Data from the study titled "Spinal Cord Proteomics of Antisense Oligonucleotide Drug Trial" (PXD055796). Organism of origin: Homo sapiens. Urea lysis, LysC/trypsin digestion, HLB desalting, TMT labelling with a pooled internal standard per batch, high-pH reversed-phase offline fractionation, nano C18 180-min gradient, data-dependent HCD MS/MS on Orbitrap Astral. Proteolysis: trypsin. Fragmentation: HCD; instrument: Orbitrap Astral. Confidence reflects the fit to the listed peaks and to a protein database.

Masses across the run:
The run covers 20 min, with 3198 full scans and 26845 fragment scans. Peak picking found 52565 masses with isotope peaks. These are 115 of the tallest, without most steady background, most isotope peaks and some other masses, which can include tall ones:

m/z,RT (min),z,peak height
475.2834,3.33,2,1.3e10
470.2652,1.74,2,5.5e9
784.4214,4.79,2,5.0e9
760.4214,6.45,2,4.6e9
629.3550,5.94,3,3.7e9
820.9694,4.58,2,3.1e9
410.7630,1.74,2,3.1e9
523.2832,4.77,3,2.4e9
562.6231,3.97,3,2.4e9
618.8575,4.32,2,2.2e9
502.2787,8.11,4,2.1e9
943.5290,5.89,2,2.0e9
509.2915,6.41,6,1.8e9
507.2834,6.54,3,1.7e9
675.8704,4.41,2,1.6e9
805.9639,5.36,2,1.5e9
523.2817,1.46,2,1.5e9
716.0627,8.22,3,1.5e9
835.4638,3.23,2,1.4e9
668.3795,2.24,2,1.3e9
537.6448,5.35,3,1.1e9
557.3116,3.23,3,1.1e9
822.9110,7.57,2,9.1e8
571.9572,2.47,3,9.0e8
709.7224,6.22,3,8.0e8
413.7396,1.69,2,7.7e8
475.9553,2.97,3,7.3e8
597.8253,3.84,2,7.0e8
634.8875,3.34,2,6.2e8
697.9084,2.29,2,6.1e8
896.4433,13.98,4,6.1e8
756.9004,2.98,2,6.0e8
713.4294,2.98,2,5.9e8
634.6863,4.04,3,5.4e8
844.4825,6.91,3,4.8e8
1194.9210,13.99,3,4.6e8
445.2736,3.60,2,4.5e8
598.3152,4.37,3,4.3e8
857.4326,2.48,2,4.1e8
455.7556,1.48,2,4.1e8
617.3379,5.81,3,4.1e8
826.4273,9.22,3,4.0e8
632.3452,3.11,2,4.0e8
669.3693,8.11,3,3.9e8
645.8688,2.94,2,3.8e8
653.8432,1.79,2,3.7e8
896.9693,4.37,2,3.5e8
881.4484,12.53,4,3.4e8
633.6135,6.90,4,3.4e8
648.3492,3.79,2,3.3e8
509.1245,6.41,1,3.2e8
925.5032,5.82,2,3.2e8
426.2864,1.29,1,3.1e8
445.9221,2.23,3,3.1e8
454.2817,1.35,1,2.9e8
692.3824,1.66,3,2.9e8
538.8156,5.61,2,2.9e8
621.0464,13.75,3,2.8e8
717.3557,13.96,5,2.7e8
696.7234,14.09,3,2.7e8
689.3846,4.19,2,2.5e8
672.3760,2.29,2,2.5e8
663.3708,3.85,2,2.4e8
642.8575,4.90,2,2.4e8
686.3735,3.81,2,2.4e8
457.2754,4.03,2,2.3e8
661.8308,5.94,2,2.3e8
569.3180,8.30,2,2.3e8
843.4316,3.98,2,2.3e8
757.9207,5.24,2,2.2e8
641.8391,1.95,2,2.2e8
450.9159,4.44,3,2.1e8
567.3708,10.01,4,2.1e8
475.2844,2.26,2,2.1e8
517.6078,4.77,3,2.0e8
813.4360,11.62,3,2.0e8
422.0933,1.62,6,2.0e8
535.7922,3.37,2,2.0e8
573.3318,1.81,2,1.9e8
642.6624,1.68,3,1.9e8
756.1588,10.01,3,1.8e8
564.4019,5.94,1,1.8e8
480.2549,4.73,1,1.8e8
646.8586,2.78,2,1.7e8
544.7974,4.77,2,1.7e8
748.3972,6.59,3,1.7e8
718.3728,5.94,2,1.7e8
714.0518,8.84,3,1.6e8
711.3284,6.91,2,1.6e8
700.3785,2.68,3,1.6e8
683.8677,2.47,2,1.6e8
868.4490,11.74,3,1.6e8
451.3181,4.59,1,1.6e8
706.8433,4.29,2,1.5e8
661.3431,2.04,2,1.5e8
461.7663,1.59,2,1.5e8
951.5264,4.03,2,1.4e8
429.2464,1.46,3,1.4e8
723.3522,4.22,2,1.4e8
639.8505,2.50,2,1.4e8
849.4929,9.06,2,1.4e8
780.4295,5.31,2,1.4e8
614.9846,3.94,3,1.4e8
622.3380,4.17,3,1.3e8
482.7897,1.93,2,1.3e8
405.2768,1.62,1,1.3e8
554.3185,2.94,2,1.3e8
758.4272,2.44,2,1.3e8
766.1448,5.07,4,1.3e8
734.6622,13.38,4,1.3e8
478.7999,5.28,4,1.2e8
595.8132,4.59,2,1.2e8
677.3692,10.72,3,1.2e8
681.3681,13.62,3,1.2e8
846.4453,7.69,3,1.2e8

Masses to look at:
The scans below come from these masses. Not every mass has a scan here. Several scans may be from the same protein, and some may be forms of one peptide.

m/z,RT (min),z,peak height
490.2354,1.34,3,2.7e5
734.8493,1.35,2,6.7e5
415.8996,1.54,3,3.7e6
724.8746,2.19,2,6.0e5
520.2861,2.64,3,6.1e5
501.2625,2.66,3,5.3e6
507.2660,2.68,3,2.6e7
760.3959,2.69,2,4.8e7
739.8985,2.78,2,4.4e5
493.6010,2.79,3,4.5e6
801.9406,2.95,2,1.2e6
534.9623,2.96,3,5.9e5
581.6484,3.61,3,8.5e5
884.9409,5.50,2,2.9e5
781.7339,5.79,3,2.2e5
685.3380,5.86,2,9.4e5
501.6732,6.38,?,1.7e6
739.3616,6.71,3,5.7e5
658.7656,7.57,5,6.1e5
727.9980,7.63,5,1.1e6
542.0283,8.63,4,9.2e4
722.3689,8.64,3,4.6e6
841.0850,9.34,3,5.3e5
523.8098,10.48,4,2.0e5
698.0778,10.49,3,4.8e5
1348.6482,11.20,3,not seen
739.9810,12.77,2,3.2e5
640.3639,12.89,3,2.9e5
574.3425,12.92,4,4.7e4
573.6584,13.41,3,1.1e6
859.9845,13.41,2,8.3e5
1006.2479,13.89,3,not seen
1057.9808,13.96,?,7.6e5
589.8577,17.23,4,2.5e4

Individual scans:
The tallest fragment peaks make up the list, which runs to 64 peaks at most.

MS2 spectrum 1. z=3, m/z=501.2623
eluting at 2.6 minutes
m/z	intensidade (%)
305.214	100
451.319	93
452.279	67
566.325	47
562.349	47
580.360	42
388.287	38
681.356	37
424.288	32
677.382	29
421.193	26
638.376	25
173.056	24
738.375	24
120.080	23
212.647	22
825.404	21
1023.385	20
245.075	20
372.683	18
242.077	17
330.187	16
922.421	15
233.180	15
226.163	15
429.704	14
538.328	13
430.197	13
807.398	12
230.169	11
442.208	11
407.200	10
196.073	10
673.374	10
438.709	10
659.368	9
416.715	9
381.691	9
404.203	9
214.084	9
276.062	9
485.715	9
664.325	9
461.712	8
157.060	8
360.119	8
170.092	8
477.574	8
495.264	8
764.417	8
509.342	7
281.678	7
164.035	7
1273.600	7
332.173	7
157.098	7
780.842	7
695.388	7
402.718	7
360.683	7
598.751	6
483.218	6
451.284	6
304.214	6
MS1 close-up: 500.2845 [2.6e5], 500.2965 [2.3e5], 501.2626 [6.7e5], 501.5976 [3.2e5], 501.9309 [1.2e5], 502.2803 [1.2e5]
Matched peaks:
* 451.32 = y(1)+
* 226.16 = y(1)++
* 580.36 = y(2)+
* 677.38 = y(3)+
* 764.42 = y(4)+
* 452.28 = b(1)+
* 566.33 = b(2)+
* 681.36 = b(3)+
* 738.38 = b(4)+
* 825.40 = b(5)+
* 922.42 = b(6)+
* 562.35 = y(2)-H2O+
* 281.68 = y(2)-H2O++
* 659.37 = y(3)-H2O+
* 330.19 = y(3)-H2O++
* 664.33 = b(3)-NH3+
* 807.40 = b(5)-H2O+
* 424.29 = a(1)+
* 538.33 = a(2)+
* 495.26 = prec-H2O+++
* 173.06 = int. DG
* 242.08 = int. GSD(-h2o)
* 120.08 = immonium F
* 305.21 = intact tag
Ranking: {"(tmtpro)-FNDGSD(-h2o)EK(tmtpro)": "70%", "(tmtpro)-FNDGS(-h2o)DEK(tmtpro)": "20%"}

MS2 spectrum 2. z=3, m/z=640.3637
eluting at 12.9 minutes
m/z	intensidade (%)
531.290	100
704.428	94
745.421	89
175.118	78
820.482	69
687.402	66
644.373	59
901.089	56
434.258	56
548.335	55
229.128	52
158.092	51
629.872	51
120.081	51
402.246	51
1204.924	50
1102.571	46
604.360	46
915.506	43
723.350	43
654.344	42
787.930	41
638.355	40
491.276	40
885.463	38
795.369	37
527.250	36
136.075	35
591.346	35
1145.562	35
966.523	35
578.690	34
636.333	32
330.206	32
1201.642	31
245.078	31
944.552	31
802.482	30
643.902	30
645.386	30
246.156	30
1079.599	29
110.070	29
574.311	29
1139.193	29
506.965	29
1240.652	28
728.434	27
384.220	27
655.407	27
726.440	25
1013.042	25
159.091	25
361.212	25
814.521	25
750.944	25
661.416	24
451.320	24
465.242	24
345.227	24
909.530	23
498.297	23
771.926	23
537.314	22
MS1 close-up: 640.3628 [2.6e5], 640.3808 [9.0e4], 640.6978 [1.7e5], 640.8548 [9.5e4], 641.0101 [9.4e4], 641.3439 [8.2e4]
Matched peaks:
* 175.12 = y(1)+
* 246.16 = y(2)+
* 345.23 = y(3)+
* 402.25 = y(4)+
* 531.29 = y(5)+
* 644.37 = y(6)+
* 745.42 = y(7)+
* 1102.57 = y(10)+
* 434.26 = b(1)+
* 591.35 = b(2)+
* 704.43 = b(3)+
* 638.36 = b(8)++
* 787.93 = b(11)++
* 158.09 = y(1)-NH3+
* 229.13 = y(2)-NH3+
* 574.31 = b(2)-NH3+
* 687.40 = b(3)-NH3+
* 915.51 = b(5)-NH3+
Ranking: {"(tmtpro)-ER(cit)LLDELTLEGVAR": "90%"}

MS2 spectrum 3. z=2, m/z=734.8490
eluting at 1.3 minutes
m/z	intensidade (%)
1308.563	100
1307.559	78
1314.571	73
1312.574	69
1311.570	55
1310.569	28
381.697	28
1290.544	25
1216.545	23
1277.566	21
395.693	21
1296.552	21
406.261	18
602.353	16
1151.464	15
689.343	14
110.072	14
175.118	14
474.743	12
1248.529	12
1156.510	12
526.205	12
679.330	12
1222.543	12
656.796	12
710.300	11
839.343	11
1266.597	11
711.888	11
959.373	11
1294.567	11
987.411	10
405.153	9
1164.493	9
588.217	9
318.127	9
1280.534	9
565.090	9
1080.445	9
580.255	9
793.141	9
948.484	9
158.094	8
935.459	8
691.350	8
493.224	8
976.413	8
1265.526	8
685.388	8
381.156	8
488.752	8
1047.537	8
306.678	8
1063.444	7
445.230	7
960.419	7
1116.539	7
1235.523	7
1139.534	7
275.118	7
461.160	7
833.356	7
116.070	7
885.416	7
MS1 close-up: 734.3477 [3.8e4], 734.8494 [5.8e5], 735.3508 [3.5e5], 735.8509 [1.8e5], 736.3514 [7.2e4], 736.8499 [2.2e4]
Matched peaks:
* 175.12 = y(1)+
* 493.22 = y(4)+
* 580.26 = y(5)+
* 679.33 = y(6)+
* 839.34 = y(7)+
* 976.41 = y(8)+
* 1063.44 = y(9)+
* 406.26 = b(1)+
* 445.23 = b(5)++
* 488.75 = b(6)++
* 1047.54 = b(7)+
* 1294.57 = b(9)+
* 158.09 = y(1)-NH3+
* 318.13 = y(2)-NH3+
* 405.15 = y(3)-NH3+
* 959.37 = y(8)-NH3+
* 1116.54 = b(8)-H2O+
* 602.35 = a(3)+
* 1266.60 = a(9)+
* 110.07 = immonium H
Ranking: {"(tmtpro)-TSHC(cam)VSASC(cam)R": "99%"}

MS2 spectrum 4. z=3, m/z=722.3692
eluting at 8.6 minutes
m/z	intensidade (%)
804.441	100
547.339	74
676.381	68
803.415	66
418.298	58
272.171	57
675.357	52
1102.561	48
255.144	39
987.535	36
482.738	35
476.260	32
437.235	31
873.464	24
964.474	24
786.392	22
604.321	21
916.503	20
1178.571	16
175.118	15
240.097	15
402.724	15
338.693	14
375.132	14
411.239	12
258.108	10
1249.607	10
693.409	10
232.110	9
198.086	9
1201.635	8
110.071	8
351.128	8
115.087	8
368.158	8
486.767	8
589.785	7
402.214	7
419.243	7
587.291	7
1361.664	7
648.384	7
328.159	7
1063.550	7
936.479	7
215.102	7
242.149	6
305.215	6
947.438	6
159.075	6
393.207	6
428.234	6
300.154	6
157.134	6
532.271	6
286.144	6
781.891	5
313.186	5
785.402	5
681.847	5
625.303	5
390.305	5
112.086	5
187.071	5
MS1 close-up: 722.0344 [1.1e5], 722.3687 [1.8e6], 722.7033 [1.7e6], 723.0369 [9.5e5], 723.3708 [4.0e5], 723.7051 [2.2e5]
Matched peaks:
* 175.12 = y(1)+
* 272.17 = y(2)+
* 419.24 = y(3)+
* 476.26 = y(4)+
* 604.32 = y(5)+
* 675.36 = y(6)+
* 803.42 = y(7)+
* 402.21 = y(7)++
* 916.50 = y(8)+
* 987.54 = y(9)+
* 1102.56 = y(10)+
* 1201.64 = y(11)+
* 1361.66 = y(12)+
* 418.30 = b(1)+
* 547.34 = b(2)+
* 676.38 = b(3)+
* 804.44 = b(4)+
* 964.47 = b(5)+
* 1063.55 = b(6)+
* 1178.57 = b(7)+
* 1249.61 = b(8)+
* 255.14 = y(2)-NH3+
* 587.29 = y(5)-NH3+
* 786.39 = y(7)-NH3+
* 947.44 = b(5)-NH3+
* 390.31 = a(1)+
* 648.38 = a(3)+
* 936.48 = a(5)+
* 159.08 = int. DA-CO
* 187.07 = int. DA
* 215.10 = int. VD
* 240.10 = int. EQ-H2O
* 242.15 = int. LQ
* 258.11 = int. EQ
* 300.15 = int. DAL
* 313.19 = int. ALQ
* 328.16 = int. QAQ
* 375.13 = int. C(cam)VD
* 112.09 = immonium R-NH3
* 305.22 = intact tag
Ranking: {"(tmtpro)-LEEQC(cam)VDALQAQGFPR": "99%"}

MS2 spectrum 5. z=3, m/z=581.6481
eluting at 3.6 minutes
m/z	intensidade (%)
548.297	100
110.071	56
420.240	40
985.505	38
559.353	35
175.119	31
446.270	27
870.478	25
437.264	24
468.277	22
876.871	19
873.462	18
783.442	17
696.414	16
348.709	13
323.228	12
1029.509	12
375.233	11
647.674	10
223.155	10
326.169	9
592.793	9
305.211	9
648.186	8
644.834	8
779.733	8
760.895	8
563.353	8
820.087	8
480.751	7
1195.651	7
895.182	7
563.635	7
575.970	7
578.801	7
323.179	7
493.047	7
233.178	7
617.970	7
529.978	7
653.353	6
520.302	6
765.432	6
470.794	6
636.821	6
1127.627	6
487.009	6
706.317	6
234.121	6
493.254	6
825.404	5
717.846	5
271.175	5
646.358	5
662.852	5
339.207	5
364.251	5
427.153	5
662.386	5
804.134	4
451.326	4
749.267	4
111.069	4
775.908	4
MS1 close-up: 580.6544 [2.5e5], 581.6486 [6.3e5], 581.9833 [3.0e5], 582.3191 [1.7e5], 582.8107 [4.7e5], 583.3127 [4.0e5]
Matched peaks:
* 175.12 = y(1)+
* 375.23 = y(3)+
* 446.27 = y(4)+
* 559.35 = y(5)+
* 696.41 = y(6)+
* 348.71 = y(6)++
* 783.44 = y(7)+
* 870.48 = y(8)+
* 985.51 = y(9)+
* 493.25 = y(9)++
* 1195.65 = y(11)+
* 420.24 = b(1)+
* 548.30 = b(2)+
* 873.46 = b(5)+
* 592.79 = b(8)++
* 271.18 = y(2)-NH3+
* 765.43 = y(7)-H2O+
* 653.35 = y(12)-H2O++
* 1029.51 = b(7)-H2O+
* 775.91 = b(12)-H2O++
* 520.30 = a(2)+
* 575.97 = prec-NH3+++
* 326.17 = int. PLD
* 427.15 = int. DSSH
* 110.07 = immonium H
* 305.21 = intact tag
Ranking: {"(tmtpro)-DQPLDSSHIASIR": "99%"}

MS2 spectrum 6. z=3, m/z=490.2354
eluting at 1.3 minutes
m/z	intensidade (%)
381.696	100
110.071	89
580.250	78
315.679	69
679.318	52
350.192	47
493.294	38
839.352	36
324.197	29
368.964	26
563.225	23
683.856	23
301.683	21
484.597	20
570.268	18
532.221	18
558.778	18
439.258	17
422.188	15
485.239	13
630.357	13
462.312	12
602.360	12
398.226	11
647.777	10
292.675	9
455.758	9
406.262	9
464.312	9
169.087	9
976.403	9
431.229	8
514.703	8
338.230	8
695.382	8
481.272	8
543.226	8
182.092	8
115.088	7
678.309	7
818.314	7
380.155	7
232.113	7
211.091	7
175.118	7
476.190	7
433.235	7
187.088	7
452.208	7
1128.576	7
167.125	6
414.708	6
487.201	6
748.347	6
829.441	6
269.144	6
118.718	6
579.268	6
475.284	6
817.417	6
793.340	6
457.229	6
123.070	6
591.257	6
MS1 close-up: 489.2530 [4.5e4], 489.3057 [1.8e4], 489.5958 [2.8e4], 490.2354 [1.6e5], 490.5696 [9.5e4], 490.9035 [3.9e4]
The same neutral mass as scan 3, in a different charge state and at about the same time. Recurring here: that scan's b(1)+, y(1)+, y(5)+, y(6)+, y(7)+ and y(8)+.
Matched peaks:
* 175.12 = y(1)+
* 422.19 = y(3)+
* 580.25 = y(5)+
* 679.32 = y(6)+
* 839.35 = y(7)+
* 976.40 = y(8)+
* 532.22 = y(9)++
* 406.26 = b(1)+
* 493.29 = b(2)+
* 630.36 = b(3)+
* 315.68 = b(3)++
* 476.19 = y(4)-NH3+
* 563.23 = y(5)-NH3+
* 475.28 = b(2)-H2O+
* 558.78 = b(8)-H2O++
* 602.36 = a(3)+
* 110.07 = immonium H
Ranking: {"(tmtpro)-TSHC(cam)VSASC(cam)R": "99%"}

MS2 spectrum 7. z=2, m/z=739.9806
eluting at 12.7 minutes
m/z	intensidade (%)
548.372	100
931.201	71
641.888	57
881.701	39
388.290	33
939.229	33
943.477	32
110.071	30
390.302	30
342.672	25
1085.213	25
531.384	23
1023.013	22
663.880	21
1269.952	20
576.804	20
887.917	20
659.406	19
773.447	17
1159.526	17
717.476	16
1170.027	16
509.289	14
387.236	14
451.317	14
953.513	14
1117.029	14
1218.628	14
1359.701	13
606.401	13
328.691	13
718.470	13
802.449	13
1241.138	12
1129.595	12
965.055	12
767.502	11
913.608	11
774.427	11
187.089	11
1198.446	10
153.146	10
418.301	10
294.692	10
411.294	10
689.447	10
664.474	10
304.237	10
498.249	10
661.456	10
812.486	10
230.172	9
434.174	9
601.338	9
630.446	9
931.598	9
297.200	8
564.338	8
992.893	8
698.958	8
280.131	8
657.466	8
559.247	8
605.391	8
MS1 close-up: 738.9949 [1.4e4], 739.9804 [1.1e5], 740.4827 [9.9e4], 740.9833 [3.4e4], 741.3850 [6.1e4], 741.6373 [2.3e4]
Matched peaks:
* 451.32 = y(1)+
* 548.37 = y(2)+
* 661.46 = y(3)+
* 418.30 = b(1)+
* 531.38 = b(2)+
* 931.60 = b(5)+
* 390.30 = a(1)+
Ranking: {"(tmtpro)-LLWTIPK(tmtpro)": "95%"}

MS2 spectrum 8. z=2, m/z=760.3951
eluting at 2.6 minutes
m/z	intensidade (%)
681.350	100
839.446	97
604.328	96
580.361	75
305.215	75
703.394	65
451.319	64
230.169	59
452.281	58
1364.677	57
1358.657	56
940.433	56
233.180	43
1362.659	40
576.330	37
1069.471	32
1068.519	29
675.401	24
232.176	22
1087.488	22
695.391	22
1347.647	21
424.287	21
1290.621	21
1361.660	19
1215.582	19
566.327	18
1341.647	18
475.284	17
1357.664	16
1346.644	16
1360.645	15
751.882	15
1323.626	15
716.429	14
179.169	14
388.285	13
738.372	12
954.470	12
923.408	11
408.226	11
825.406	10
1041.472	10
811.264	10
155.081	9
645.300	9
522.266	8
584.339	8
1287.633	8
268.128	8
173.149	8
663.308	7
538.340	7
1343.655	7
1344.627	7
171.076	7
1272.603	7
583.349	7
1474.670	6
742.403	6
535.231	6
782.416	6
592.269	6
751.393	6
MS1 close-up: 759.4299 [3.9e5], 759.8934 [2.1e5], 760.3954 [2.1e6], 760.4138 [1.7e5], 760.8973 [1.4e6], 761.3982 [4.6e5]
Matched peaks:
* 451.32 = y(1)+
* 580.36 = y(2)+
* 695.39 = y(3)+
* 782.42 = y(4)+
* 839.45 = y(5)+
* 954.47 = y(6)+
* 1068.52 = y(7)+
* 452.28 = b(1)+
* 566.33 = b(2)+
* 681.35 = b(3)+
* 738.37 = b(4)+
* 825.41 = b(5)+
* 940.43 = b(6)+
* 1069.47 = b(7)+
* 923.41 = b(6)-NH3+
* 424.29 = a(1)+
* 751.39 = prec-H2O++
* 751.88 = prec-NH3++
* 305.22 = intact tag
Ranking: {"(tmtpro)-FNDGSDEK(tmtpro)": "99%"}

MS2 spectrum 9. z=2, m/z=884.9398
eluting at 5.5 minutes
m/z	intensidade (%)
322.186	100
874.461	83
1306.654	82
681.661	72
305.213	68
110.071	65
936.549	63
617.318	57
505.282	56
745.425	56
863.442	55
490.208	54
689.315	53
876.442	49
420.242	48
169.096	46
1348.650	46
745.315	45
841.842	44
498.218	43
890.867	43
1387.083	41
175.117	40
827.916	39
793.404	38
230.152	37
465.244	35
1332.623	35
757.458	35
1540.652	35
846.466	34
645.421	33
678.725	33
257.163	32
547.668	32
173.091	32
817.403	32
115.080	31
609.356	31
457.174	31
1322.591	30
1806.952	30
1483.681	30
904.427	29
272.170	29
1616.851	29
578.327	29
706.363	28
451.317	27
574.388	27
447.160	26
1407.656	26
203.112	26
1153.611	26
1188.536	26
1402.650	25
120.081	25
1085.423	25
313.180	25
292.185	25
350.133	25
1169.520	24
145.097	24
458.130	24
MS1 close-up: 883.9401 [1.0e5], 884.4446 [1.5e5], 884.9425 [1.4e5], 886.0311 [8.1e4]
Matched peaks:
* 451.32 = y(1)+
* 745.43 = y(3)+
* 846.47 = y(4)+
* 465.24 = b(1)+
* 578.33 = b(2)+
* 305.21 = intact tag
Ranking: {"(tmtpro)-C(cam)LDDDTYMK(tmtpro)": "90%"}

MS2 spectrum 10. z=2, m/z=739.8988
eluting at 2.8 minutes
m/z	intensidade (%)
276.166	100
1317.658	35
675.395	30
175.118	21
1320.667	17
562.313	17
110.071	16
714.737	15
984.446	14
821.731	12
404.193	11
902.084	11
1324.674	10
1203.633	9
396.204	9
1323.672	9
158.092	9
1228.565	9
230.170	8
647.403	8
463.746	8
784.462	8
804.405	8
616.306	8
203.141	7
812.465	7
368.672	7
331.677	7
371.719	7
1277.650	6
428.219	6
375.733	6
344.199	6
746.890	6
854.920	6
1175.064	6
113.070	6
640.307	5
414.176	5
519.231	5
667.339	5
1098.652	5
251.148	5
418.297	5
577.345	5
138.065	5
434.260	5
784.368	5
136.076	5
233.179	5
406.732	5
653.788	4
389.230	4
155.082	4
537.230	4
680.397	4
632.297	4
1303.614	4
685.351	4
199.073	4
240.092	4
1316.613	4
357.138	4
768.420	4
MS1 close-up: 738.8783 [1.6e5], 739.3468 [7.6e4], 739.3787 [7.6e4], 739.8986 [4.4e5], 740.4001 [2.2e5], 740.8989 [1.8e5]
Matched peaks:
* 175.12 = y(1)+
* 276.17 = y(2)+
* 667.34 = y(5)+
* 804.41 = y(6)+
* 434.26 = b(1)+
* 562.31 = b(2)+
* 675.40 = b(3)+
* 812.47 = b(4)+
* 406.73 = b(4)++
* 1203.63 = b(7)+
* 158.09 = y(1)-NH3+
* 537.23 = y(4)-NH3+
* 647.40 = a(3)+
* 784.46 = a(4)+
* 251.15 = int. LH
* 110.07 = immonium H
* 136.08 = immonium Y
Ranking: {"(tmtpro)-EQLHLYDTR": "99%"}

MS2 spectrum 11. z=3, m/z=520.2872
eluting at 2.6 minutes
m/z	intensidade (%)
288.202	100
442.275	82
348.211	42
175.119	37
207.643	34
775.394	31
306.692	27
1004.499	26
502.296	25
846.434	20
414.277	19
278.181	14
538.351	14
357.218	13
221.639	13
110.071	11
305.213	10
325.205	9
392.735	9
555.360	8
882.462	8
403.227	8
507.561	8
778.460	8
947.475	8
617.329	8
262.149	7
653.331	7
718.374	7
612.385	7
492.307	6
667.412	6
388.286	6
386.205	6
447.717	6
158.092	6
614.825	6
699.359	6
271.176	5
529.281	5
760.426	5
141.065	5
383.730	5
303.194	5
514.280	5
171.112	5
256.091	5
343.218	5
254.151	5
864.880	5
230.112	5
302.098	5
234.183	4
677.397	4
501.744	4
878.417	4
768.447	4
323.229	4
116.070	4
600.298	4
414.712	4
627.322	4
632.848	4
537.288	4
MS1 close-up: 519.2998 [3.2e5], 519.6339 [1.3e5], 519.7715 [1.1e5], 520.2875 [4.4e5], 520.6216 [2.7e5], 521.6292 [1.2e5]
Matched peaks:
* 175.12 = y(1)+
* 288.20 = y(2)+
* 403.23 = y(3)+
* 502.30 = y(4)+
* 617.33 = y(5)+
* 718.37 = y(6)+
* 775.39 = y(7)+
* 846.43 = y(8)+
* 947.48 = y(9)+
* 1004.50 = y(10)+
* 442.28 = b(1)+
* 221.64 = b(1)++
* 555.36 = b(2)+
* 278.18 = b(2)++
* 612.39 = b(3)+
* 306.69 = b(3)++
* 357.22 = b(4)++
* 392.74 = b(5)++
* 529.28 = b(8)++
* 158.09 = y(1)-NH3+
* 271.18 = y(2)-NH3+
* 386.21 = y(3)-NH3+
* 600.30 = y(5)-NH3+
* 414.71 = y(8)-H2O++
* 348.21 = b(4)-H2O++
* 383.73 = b(5)-H2O++
* 627.32 = b(10)-H2O++
* 414.28 = a(1)+
* 514.28 = prec-H2O+++
* 171.11 = int. LG
* 230.11 = int. GTA
* 110.07 = immonium H
* 305.21 = intact tag
Ranking: {"(tmtpro)-HLGTAGTDVDLR": "99%"}

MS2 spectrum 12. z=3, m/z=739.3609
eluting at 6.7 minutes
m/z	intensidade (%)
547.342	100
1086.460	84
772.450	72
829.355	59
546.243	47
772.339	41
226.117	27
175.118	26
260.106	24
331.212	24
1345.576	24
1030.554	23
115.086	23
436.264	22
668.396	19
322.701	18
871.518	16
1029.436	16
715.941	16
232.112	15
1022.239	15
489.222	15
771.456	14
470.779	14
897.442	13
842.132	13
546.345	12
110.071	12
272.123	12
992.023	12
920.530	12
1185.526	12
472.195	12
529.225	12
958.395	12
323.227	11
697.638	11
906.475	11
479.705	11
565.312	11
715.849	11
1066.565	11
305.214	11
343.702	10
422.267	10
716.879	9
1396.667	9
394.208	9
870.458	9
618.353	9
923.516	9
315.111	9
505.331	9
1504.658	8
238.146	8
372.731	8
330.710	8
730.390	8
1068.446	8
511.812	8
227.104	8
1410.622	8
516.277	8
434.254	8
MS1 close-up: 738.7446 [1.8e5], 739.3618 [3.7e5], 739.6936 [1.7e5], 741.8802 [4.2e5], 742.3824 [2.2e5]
Matched peaks:
* 175.12 = y(1)+
* 489.22 = y(4)+
* 546.24 = y(5)+
* 772.34 = y(7)+
* 829.36 = y(8)+
* 958.40 = y(9)+
* 479.71 = y(9)++
* 1029.44 = y(10)+
* 1086.46 = y(11)+
* 1185.53 = y(12)+
* 434.25 = b(1)+
* 547.34 = b(2)+
* 772.45 = b(4)+
* 871.52 = b(5)+
* 472.20 = y(4)-NH3+
* 1068.45 = y(11)-H2O+
* 226.12 = int. PQ
* 227.10 = int. PE
* 232.11 = int. VC(cam)-CO
* 260.11 = int. VC(cam)
* 315.11 = int. PGC(cam)
* 305.21 = intact tag
Ranking: {"(tmtpro)-ELPQVC(cam)VGAEGPEGPGC(cam)R": "99%"}

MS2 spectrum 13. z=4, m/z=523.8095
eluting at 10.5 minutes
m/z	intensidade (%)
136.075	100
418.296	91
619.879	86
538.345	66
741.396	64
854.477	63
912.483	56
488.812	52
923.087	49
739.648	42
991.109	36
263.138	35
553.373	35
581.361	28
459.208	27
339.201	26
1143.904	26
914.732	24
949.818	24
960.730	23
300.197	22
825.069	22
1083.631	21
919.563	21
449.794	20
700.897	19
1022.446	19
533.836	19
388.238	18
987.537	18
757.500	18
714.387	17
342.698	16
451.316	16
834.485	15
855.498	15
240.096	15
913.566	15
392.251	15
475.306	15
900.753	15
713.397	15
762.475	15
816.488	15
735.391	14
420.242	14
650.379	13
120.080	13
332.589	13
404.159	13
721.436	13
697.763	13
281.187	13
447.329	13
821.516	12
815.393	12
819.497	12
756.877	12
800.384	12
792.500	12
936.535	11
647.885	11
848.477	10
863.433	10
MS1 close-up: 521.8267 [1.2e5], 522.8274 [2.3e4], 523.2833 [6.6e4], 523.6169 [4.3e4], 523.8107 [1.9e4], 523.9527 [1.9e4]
Matched peaks:
* 792.50 = y(4)+
* 488.81 = y(6)++
* 538.35 = y(7)++
* 619.88 = y(8)++
* 418.30 = b(1)+
* 581.36 = b(2)+
* 741.40 = b(3)+
* 854.48 = b(4)+
* 388.24 = y(4)-NH3++
* 553.37 = a(2)+
* 713.40 = a(3)+
* 136.08 = immonium Y
Ranking: {"(tmtpro)-LYC(cam)IYVAIGQK(tmtpro)R": "99%"}

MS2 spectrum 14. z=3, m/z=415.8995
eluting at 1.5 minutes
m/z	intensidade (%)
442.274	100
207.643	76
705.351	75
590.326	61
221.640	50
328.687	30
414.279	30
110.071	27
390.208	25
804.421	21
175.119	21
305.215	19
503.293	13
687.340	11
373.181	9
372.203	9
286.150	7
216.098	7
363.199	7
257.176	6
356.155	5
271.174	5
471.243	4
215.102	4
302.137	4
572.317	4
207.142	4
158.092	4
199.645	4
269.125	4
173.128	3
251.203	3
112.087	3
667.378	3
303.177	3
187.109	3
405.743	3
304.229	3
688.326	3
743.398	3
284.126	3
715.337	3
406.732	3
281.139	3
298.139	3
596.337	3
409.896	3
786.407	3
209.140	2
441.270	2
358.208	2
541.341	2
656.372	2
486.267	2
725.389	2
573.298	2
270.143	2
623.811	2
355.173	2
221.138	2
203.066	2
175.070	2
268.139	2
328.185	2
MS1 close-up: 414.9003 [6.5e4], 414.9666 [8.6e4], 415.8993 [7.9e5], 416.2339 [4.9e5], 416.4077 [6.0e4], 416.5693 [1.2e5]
Matched peaks:
* 175.12 = y(1)+
* 303.18 = y(2)+
* 390.21 = y(3)+
* 503.29 = y(4)+
* 590.33 = y(5)+
* 705.35 = y(6)+
* 804.42 = y(7)+
* 442.27 = b(1)+
* 221.64 = b(1)++
* 541.34 = b(2)+
* 271.17 = b(2)++
* 656.37 = b(3)+
* 328.69 = b(3)++
* 743.40 = b(4)+
* 372.20 = b(4)++
* 158.09 = y(1)-NH3+
* 286.15 = y(2)-NH3+
* 373.18 = y(3)-NH3+
* 486.27 = y(4)-NH3+
* 572.32 = y(5)-H2O+
* 573.30 = y(5)-NH3+
* 687.34 = y(6)-H2O+
* 688.33 = y(6)-NH3+
* 786.41 = y(7)-H2O+
* 725.39 = b(4)-H2O+
* 363.20 = b(4)-H2O++
* 414.28 = a(1)+
* 409.90 = prec-H2O+++
* 175.07 = int. DS-CO
* 187.11 = int. VD-CO
* 203.07 = int. DS
* 215.10 = int. VD
* 216.10 = int. SQ
* 302.14 = int. VDS
* 110.07 = immonium H
* 112.09 = immonium R-NH3
* 305.22 = intact tag
Ranking: {"(tmtpro)-HVDSLSQR": "99%"}

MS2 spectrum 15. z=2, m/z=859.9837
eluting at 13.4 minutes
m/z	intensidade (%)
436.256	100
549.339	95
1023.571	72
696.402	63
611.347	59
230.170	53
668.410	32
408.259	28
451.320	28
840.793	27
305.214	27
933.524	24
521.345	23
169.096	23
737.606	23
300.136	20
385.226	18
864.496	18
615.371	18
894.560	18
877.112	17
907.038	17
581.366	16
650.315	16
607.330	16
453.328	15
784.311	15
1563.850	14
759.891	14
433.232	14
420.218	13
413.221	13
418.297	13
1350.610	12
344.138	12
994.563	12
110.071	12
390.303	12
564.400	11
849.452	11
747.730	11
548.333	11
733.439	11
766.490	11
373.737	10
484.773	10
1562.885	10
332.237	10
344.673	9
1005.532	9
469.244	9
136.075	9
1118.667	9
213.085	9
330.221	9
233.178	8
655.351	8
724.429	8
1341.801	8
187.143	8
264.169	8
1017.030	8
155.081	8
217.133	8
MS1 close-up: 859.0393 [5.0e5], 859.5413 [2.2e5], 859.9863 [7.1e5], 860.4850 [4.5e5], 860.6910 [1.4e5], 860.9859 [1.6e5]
Matched peaks:
* 451.32 = y(1)+
* 611.35 = y(2)+
* 724.43 = y(3)+
* 1023.57 = y(6)+
* 436.26 = b(1)+
* 549.34 = b(2)+
* 696.40 = b(3)+
* 864.50 = b(5)+
* 408.26 = a(1)+
* 521.35 = a(2)+
* 668.41 = a(3)+
* 169.10 = int. PA
* 300.14 = int. PAM
* 413.22 = int. PAML
* 305.21 = intact tag
Ranking: {"(tmtpro)-MLFPAMLC(cam)K(tmtpro)": "99%"}

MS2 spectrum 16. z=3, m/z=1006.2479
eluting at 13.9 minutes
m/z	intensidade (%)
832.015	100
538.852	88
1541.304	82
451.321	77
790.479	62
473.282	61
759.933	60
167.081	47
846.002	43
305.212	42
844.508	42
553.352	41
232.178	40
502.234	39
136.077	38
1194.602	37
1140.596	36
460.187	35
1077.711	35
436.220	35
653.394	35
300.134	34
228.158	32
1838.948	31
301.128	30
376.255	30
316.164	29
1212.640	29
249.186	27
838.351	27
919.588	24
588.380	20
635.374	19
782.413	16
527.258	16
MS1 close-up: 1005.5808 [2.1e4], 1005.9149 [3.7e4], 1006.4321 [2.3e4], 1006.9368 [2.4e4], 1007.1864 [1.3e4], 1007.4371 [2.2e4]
Matched peaks: no ion series assigned
Ranking: no reliable match

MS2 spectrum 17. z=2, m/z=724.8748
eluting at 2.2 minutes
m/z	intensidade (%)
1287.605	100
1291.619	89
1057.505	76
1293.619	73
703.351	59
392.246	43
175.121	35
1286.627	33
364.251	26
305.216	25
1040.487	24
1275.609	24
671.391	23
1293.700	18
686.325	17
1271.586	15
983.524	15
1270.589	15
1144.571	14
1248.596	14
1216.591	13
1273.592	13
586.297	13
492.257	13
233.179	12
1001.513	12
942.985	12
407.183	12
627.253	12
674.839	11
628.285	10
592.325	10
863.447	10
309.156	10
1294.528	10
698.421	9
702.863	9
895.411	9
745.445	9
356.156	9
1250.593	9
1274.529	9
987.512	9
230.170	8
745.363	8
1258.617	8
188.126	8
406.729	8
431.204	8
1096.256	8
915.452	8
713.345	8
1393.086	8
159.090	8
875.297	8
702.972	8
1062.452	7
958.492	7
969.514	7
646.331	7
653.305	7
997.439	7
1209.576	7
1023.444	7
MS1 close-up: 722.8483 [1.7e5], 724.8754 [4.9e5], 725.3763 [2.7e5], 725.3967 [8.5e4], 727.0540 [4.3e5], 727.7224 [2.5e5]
Matched peaks:
* 175.12 = y(1)+
* 646.33 = y(5)+
* 703.35 = y(6)+
* 1057.51 = y(9)+
* 392.25 = b(1)+
* 1001.51 = b(7)+
* 431.20 = y(3)-NH3+
* 686.33 = y(6)-NH3+
* 1040.49 = y(9)-NH3+
* 364.25 = a(1)+
* 159.09 = immonium W
* 305.22 = intact tag
Ranking: {"(tmtpro)-SPQEGPTWSR": "98%"}

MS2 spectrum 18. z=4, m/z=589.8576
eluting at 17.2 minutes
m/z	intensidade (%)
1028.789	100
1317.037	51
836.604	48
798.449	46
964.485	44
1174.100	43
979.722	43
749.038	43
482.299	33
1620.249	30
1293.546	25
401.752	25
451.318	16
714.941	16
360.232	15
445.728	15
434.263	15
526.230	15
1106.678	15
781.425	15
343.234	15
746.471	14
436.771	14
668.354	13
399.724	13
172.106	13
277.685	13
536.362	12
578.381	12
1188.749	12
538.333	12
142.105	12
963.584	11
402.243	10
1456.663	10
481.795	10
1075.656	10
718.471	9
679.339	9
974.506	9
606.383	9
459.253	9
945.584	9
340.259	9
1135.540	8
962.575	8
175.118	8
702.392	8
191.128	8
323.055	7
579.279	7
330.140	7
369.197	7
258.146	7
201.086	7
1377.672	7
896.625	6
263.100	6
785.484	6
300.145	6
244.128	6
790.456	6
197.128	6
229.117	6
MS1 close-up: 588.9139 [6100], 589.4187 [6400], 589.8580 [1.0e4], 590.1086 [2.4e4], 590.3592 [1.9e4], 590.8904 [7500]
Matched peaks:
* 175.12 = y(1)+
* 402.24 = y(3)+
* 798.45 = y(7)+
* 399.72 = y(7)++
* 606.38 = b(3)+
* 962.58 = b(7)+
* 1075.66 = b(8)+
* 1188.75 = b(9)+
* 781.43 = y(7)-NH3+
* 578.38 = a(3)+
Ranking: {"(tmtpro)-TTVLTAALLLSGIPAEVINR": "90%"}

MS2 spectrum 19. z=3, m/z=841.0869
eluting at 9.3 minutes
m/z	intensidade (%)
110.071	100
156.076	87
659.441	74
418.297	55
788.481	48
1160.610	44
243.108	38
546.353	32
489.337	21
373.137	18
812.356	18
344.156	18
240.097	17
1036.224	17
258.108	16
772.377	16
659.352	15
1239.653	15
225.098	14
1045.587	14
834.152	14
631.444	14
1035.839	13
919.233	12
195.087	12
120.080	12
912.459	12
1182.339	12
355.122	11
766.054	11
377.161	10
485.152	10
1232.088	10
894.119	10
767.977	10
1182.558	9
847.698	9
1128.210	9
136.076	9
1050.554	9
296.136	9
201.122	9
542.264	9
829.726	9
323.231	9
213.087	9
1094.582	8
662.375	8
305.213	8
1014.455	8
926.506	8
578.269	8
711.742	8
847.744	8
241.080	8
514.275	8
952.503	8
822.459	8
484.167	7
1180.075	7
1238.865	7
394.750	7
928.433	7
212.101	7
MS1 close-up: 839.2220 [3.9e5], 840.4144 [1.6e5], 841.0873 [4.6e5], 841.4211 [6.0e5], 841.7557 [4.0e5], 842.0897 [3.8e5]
Matched peaks:
* 156.08 = y(1)+
* 243.11 = y(2)+
* 344.16 = y(3)+
* 812.36 = y(7)+
* 418.30 = b(1)+
* 489.34 = b(2)+
* 546.35 = b(3)+
* 659.44 = b(4)+
* 788.48 = b(5)+
* 1045.59 = b(7)+
* 1160.61 = b(8)+
* 225.10 = y(2)-H2O+
* 631.44 = a(4)+
* 195.09 = int. HG
* 240.10 = int. EQ-H2O
* 258.11 = int. EQ
* 296.14 = int. HGT
* 355.12 = int. QED-H2O
* 373.14 = int. QED
* 110.07 = immonium H
* 120.08 = immonium F
* 136.08 = immonium Y
* 305.21 = intact tag
Ranking: {"(tmtpro)-IAGLEQEDLVEAHGTFYTSH": "99%"}

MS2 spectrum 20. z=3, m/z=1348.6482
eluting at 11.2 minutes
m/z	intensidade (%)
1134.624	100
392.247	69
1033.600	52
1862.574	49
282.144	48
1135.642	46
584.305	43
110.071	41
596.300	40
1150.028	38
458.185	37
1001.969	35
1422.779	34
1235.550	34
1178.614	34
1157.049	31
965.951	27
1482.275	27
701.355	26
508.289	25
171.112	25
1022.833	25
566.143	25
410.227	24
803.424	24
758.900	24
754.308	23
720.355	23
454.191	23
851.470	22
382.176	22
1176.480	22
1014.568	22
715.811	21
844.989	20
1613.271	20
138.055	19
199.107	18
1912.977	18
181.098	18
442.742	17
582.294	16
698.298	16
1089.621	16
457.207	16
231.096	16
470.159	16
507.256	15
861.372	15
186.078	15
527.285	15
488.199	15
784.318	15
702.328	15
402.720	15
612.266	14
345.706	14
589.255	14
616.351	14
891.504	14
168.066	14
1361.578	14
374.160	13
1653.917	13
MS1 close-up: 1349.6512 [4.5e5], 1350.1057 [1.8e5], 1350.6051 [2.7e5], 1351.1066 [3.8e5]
Matched peaks:
* 392.25 = b(1)+
* 1033.60 = b(8)+
* 1134.62 = b(9)+
* 701.36 = y(7)-H2O+
* 702.33 = y(7)-NH3+
Ranking: {"(tmtpro)-SPAGTTTLTPSSQALTETPTSSDWQSTDATPTLTNSS": "60%"}

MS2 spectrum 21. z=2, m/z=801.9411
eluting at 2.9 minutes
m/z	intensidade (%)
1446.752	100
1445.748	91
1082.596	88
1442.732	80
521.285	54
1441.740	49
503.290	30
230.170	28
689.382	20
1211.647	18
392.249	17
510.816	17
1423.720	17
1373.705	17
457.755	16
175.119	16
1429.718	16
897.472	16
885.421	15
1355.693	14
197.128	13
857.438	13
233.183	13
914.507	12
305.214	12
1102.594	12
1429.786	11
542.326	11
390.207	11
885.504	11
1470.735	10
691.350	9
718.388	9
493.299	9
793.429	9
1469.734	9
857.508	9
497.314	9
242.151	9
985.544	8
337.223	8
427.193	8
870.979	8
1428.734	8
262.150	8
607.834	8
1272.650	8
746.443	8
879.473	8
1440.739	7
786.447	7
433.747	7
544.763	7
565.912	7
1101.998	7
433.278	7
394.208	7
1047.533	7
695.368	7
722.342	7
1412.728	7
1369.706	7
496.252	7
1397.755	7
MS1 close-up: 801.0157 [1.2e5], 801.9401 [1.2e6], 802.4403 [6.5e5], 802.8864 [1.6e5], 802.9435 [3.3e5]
Matched peaks:
* 175.12 = y(1)+
* 262.15 = y(2)+
* 390.21 = y(3)+
* 503.29 = y(4)+
* 718.39 = y(6)+
* 914.51 = y(8)+
* 457.76 = y(8)++
* 985.54 = y(9)+
* 1082.60 = y(10)+
* 1211.65 = y(11)+
* 392.25 = b(1)+
* 521.29 = b(2)+
* 689.38 = b(4)+
* 786.45 = b(5)+
* 885.50 = b(6)+
* 897.47 = y(8)-NH3+
* 493.30 = a(2)+
* 857.51 = a(6)+
* 793.43 = prec-NH3++
* 305.21 = intact tag
Ranking: {"(tmtpro)-SEPAPVSQLQSR": "99%"}

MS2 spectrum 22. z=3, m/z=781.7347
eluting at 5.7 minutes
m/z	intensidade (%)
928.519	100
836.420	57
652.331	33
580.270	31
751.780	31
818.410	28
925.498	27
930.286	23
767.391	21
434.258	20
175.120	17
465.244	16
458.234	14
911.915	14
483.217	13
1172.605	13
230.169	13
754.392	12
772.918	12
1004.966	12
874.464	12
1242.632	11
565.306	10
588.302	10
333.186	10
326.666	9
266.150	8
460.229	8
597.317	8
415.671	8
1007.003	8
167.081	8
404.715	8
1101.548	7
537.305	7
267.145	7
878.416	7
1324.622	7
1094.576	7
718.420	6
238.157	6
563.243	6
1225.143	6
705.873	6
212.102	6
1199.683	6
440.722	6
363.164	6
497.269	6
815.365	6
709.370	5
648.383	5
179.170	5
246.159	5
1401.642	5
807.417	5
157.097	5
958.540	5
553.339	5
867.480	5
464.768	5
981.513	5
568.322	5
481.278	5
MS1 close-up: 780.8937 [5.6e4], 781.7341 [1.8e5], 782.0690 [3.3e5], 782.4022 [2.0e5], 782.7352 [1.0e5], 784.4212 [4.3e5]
Matched peaks:
* 175.12 = y(1)+
* 246.16 = y(2)+
* 333.19 = y(3)+
* 928.52 = y(10)+
* 464.77 = y(10)++
* 1242.63 = y(13)+
* 705.87 = y(15)++
* 754.39 = y(16)++
* 434.26 = b(1)+
* 565.31 = b(2)+
* 652.33 = b(3)+
* 836.42 = b(5)+
* 1101.55 = b(8)+
* 1172.61 = b(9)+
* 818.41 = b(5)-H2O+
* 537.31 = a(2)+
* 212.10 = int. PGG
* 266.15 = int. PPA
* 465.24 = int. PPAAQ
* 580.27 = int. PPAAQD
Ranking: {"(tmtpro)-EMSPSPPAAQDPGGTALVSAR": "99%"}

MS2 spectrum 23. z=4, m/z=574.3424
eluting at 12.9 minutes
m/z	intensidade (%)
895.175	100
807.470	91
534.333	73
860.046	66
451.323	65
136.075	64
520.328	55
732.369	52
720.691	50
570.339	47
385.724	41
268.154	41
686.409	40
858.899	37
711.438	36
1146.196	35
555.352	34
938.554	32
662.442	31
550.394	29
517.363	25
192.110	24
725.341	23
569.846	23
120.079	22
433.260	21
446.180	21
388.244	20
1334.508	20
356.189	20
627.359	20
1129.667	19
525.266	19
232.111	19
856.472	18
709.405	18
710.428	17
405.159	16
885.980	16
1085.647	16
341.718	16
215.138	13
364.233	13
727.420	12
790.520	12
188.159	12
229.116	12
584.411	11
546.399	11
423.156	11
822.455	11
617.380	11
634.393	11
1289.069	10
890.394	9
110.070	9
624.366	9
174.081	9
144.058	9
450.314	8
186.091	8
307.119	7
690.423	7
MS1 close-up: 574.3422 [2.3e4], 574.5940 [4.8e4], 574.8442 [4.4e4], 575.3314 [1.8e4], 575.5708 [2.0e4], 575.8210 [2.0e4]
Matched peaks:
* 451.32 = y(1)+
* 550.39 = y(2)+
* 710.43 = y(3)+
* 1085.65 = y(6)+
* 555.35 = b(2)+
* 385.72 = b(4)++
* 534.33 = b(7)++
* 569.85 = b(8)++
* 711.44 = b(11)++
* 856.47 = y(4)-NH3+
* 433.26 = b(5)-H2O++
* 110.07 = immonium H
* 136.08 = immonium Y
Ranking: {"(tmtpro)-LHNTIALAALVYC(cam)VK(tmtpro)": "99%"}

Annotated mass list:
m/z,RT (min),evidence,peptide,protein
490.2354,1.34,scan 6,(tmtpro)-TSHC(cam)VSASC(cam)R,SIRT2
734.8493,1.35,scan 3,(tmtpro)-TSHC(cam)VSASC(cam)R,SIRT2
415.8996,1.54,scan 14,(tmtpro)-HVDSLSQR,SEPTIN9
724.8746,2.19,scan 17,(tmtpro)-SPQEGPTWSR,CEP170B
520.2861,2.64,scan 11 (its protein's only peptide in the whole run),(tmtpro)-HLGTAGTDVDLR,FHOD1 (rests on one peptide)
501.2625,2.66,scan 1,(tmtpro)-FNDGSD(-h2o)EK(tmtpro) (site uncertain),ATP5F1A
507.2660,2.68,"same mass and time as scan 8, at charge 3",(tmtpro)-FNDGSDEK(tmtpro),ATP5F1A
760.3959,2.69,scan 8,(tmtpro)-FNDGSDEK(tmtpro),ATP5F1A
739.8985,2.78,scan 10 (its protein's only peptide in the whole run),(tmtpro)-EQLHLYDTR,NKIRAS1 (rests on one peptide)
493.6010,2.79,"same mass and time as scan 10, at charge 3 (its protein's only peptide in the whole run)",(tmtpro)-EQLHLYDTR,NKIRAS1 (rests on one peptide)
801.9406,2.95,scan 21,(tmtpro)-SEPAPVSQLQSR,SEPTIN9
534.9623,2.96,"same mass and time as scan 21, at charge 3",(tmtpro)-SEPAPVSQLQSR,SEPTIN9
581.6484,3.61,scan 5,(tmtpro)-DQPLDSSHIASIR,OPLAH
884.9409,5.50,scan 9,(tmtpro)-C(cam)LDDDTYMK(tmtpro),ARHGAP18
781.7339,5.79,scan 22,(tmtpro)-EMSPSPPAAQDPGGTALVSAR,CEP170B
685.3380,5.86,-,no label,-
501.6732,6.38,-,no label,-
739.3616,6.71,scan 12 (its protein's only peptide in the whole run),(tmtpro)-ELPQVC(cam)VGAEGPEGPGC(cam)R,MAP4K2 (rests on one peptide)
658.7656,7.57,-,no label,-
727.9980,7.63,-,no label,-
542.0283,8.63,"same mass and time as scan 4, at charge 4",(tmtpro)-LEEQC(cam)VDALQAQGFPR,OPLAH
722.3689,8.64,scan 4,(tmtpro)-LEEQC(cam)VDALQAQGFPR,OPLAH
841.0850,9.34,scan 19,(tmtpro)-IAGLEQEDLVEAHGTFYTSH,SIRT2
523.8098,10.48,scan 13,(tmtpro)-LYC(cam)IYVAIGQK(tmtpro)R,ATP5F1A
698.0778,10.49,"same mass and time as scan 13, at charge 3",(tmtpro)-LYC(cam)IYVAIGQK(tmtpro)R,ATP5F1A
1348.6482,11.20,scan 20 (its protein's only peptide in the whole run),(tmtpro)-SPAGTTTLTPSSQALTETPTSSDWQSTDATPTLTNSS (uncertain),"GSK3A, if the peptide is right (rests on one peptide)"
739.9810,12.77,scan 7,(tmtpro)-LLWTIPK(tmtpro),ARHGAP18
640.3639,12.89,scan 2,(tmtpro)-ER(cit)LLDELTLEGVAR,SIRT2
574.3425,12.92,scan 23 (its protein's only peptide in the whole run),(tmtpro)-LHNTIALAALVYC(cam)VK(tmtpro),TMEM11 (rests on one peptide)
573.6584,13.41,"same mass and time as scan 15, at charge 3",(tmtpro)-MLFPAMLC(cam)K(tmtpro),APEH
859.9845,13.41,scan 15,(tmtpro)-MLFPAMLC(cam)K(tmtpro),APEH
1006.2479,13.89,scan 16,no label,-
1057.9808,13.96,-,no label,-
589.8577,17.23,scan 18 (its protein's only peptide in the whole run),(tmtpro)-TTVLTAALLLSGIPAEVINR,CAMLG (rests on one peptide)

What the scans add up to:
- Scans 1, 8 and 13: 2 peptides of ATP synthase F(1) complex subunit alpha, mitochondrial (ATP5F1A, P25705). These scans cover residues 232-239 and 242-253 of its 553 residues.
- Scans 2, 3, 6 and 19: 3 peptides of NAD-dependent protein deacetylase sirtuin-2 (SIRT2, Q8IXJ6). These scans cover residues 56-69 and 175-201 of its 389 residues.
- Scans 4 and 5: 2 peptides of 5-oxoprolinase (OPLAH, O14841). These scans cover residues 66-78 and 554-569 of its 1288 residues.
- Scans 7 and 9: 2 peptides of Rho GTPase-activating protein 18 (ARHGAP18, Q8N392). These scans cover residues 521-527 and 637-645 of its 663 residues.
- Scans 14 and 21: 2 peptides of Septin-9 (SEPTIN9, Q9UHD8). These scans cover residues 77-84 and 211-222 of its 586 residues.
- Scans 17 and 22: 2 peptides of Centrosomal protein of 170 kDa protein B (CEP170B, Q9Y4F5). These scans cover residues 772-781 and 984-1004 of its 1589 residues.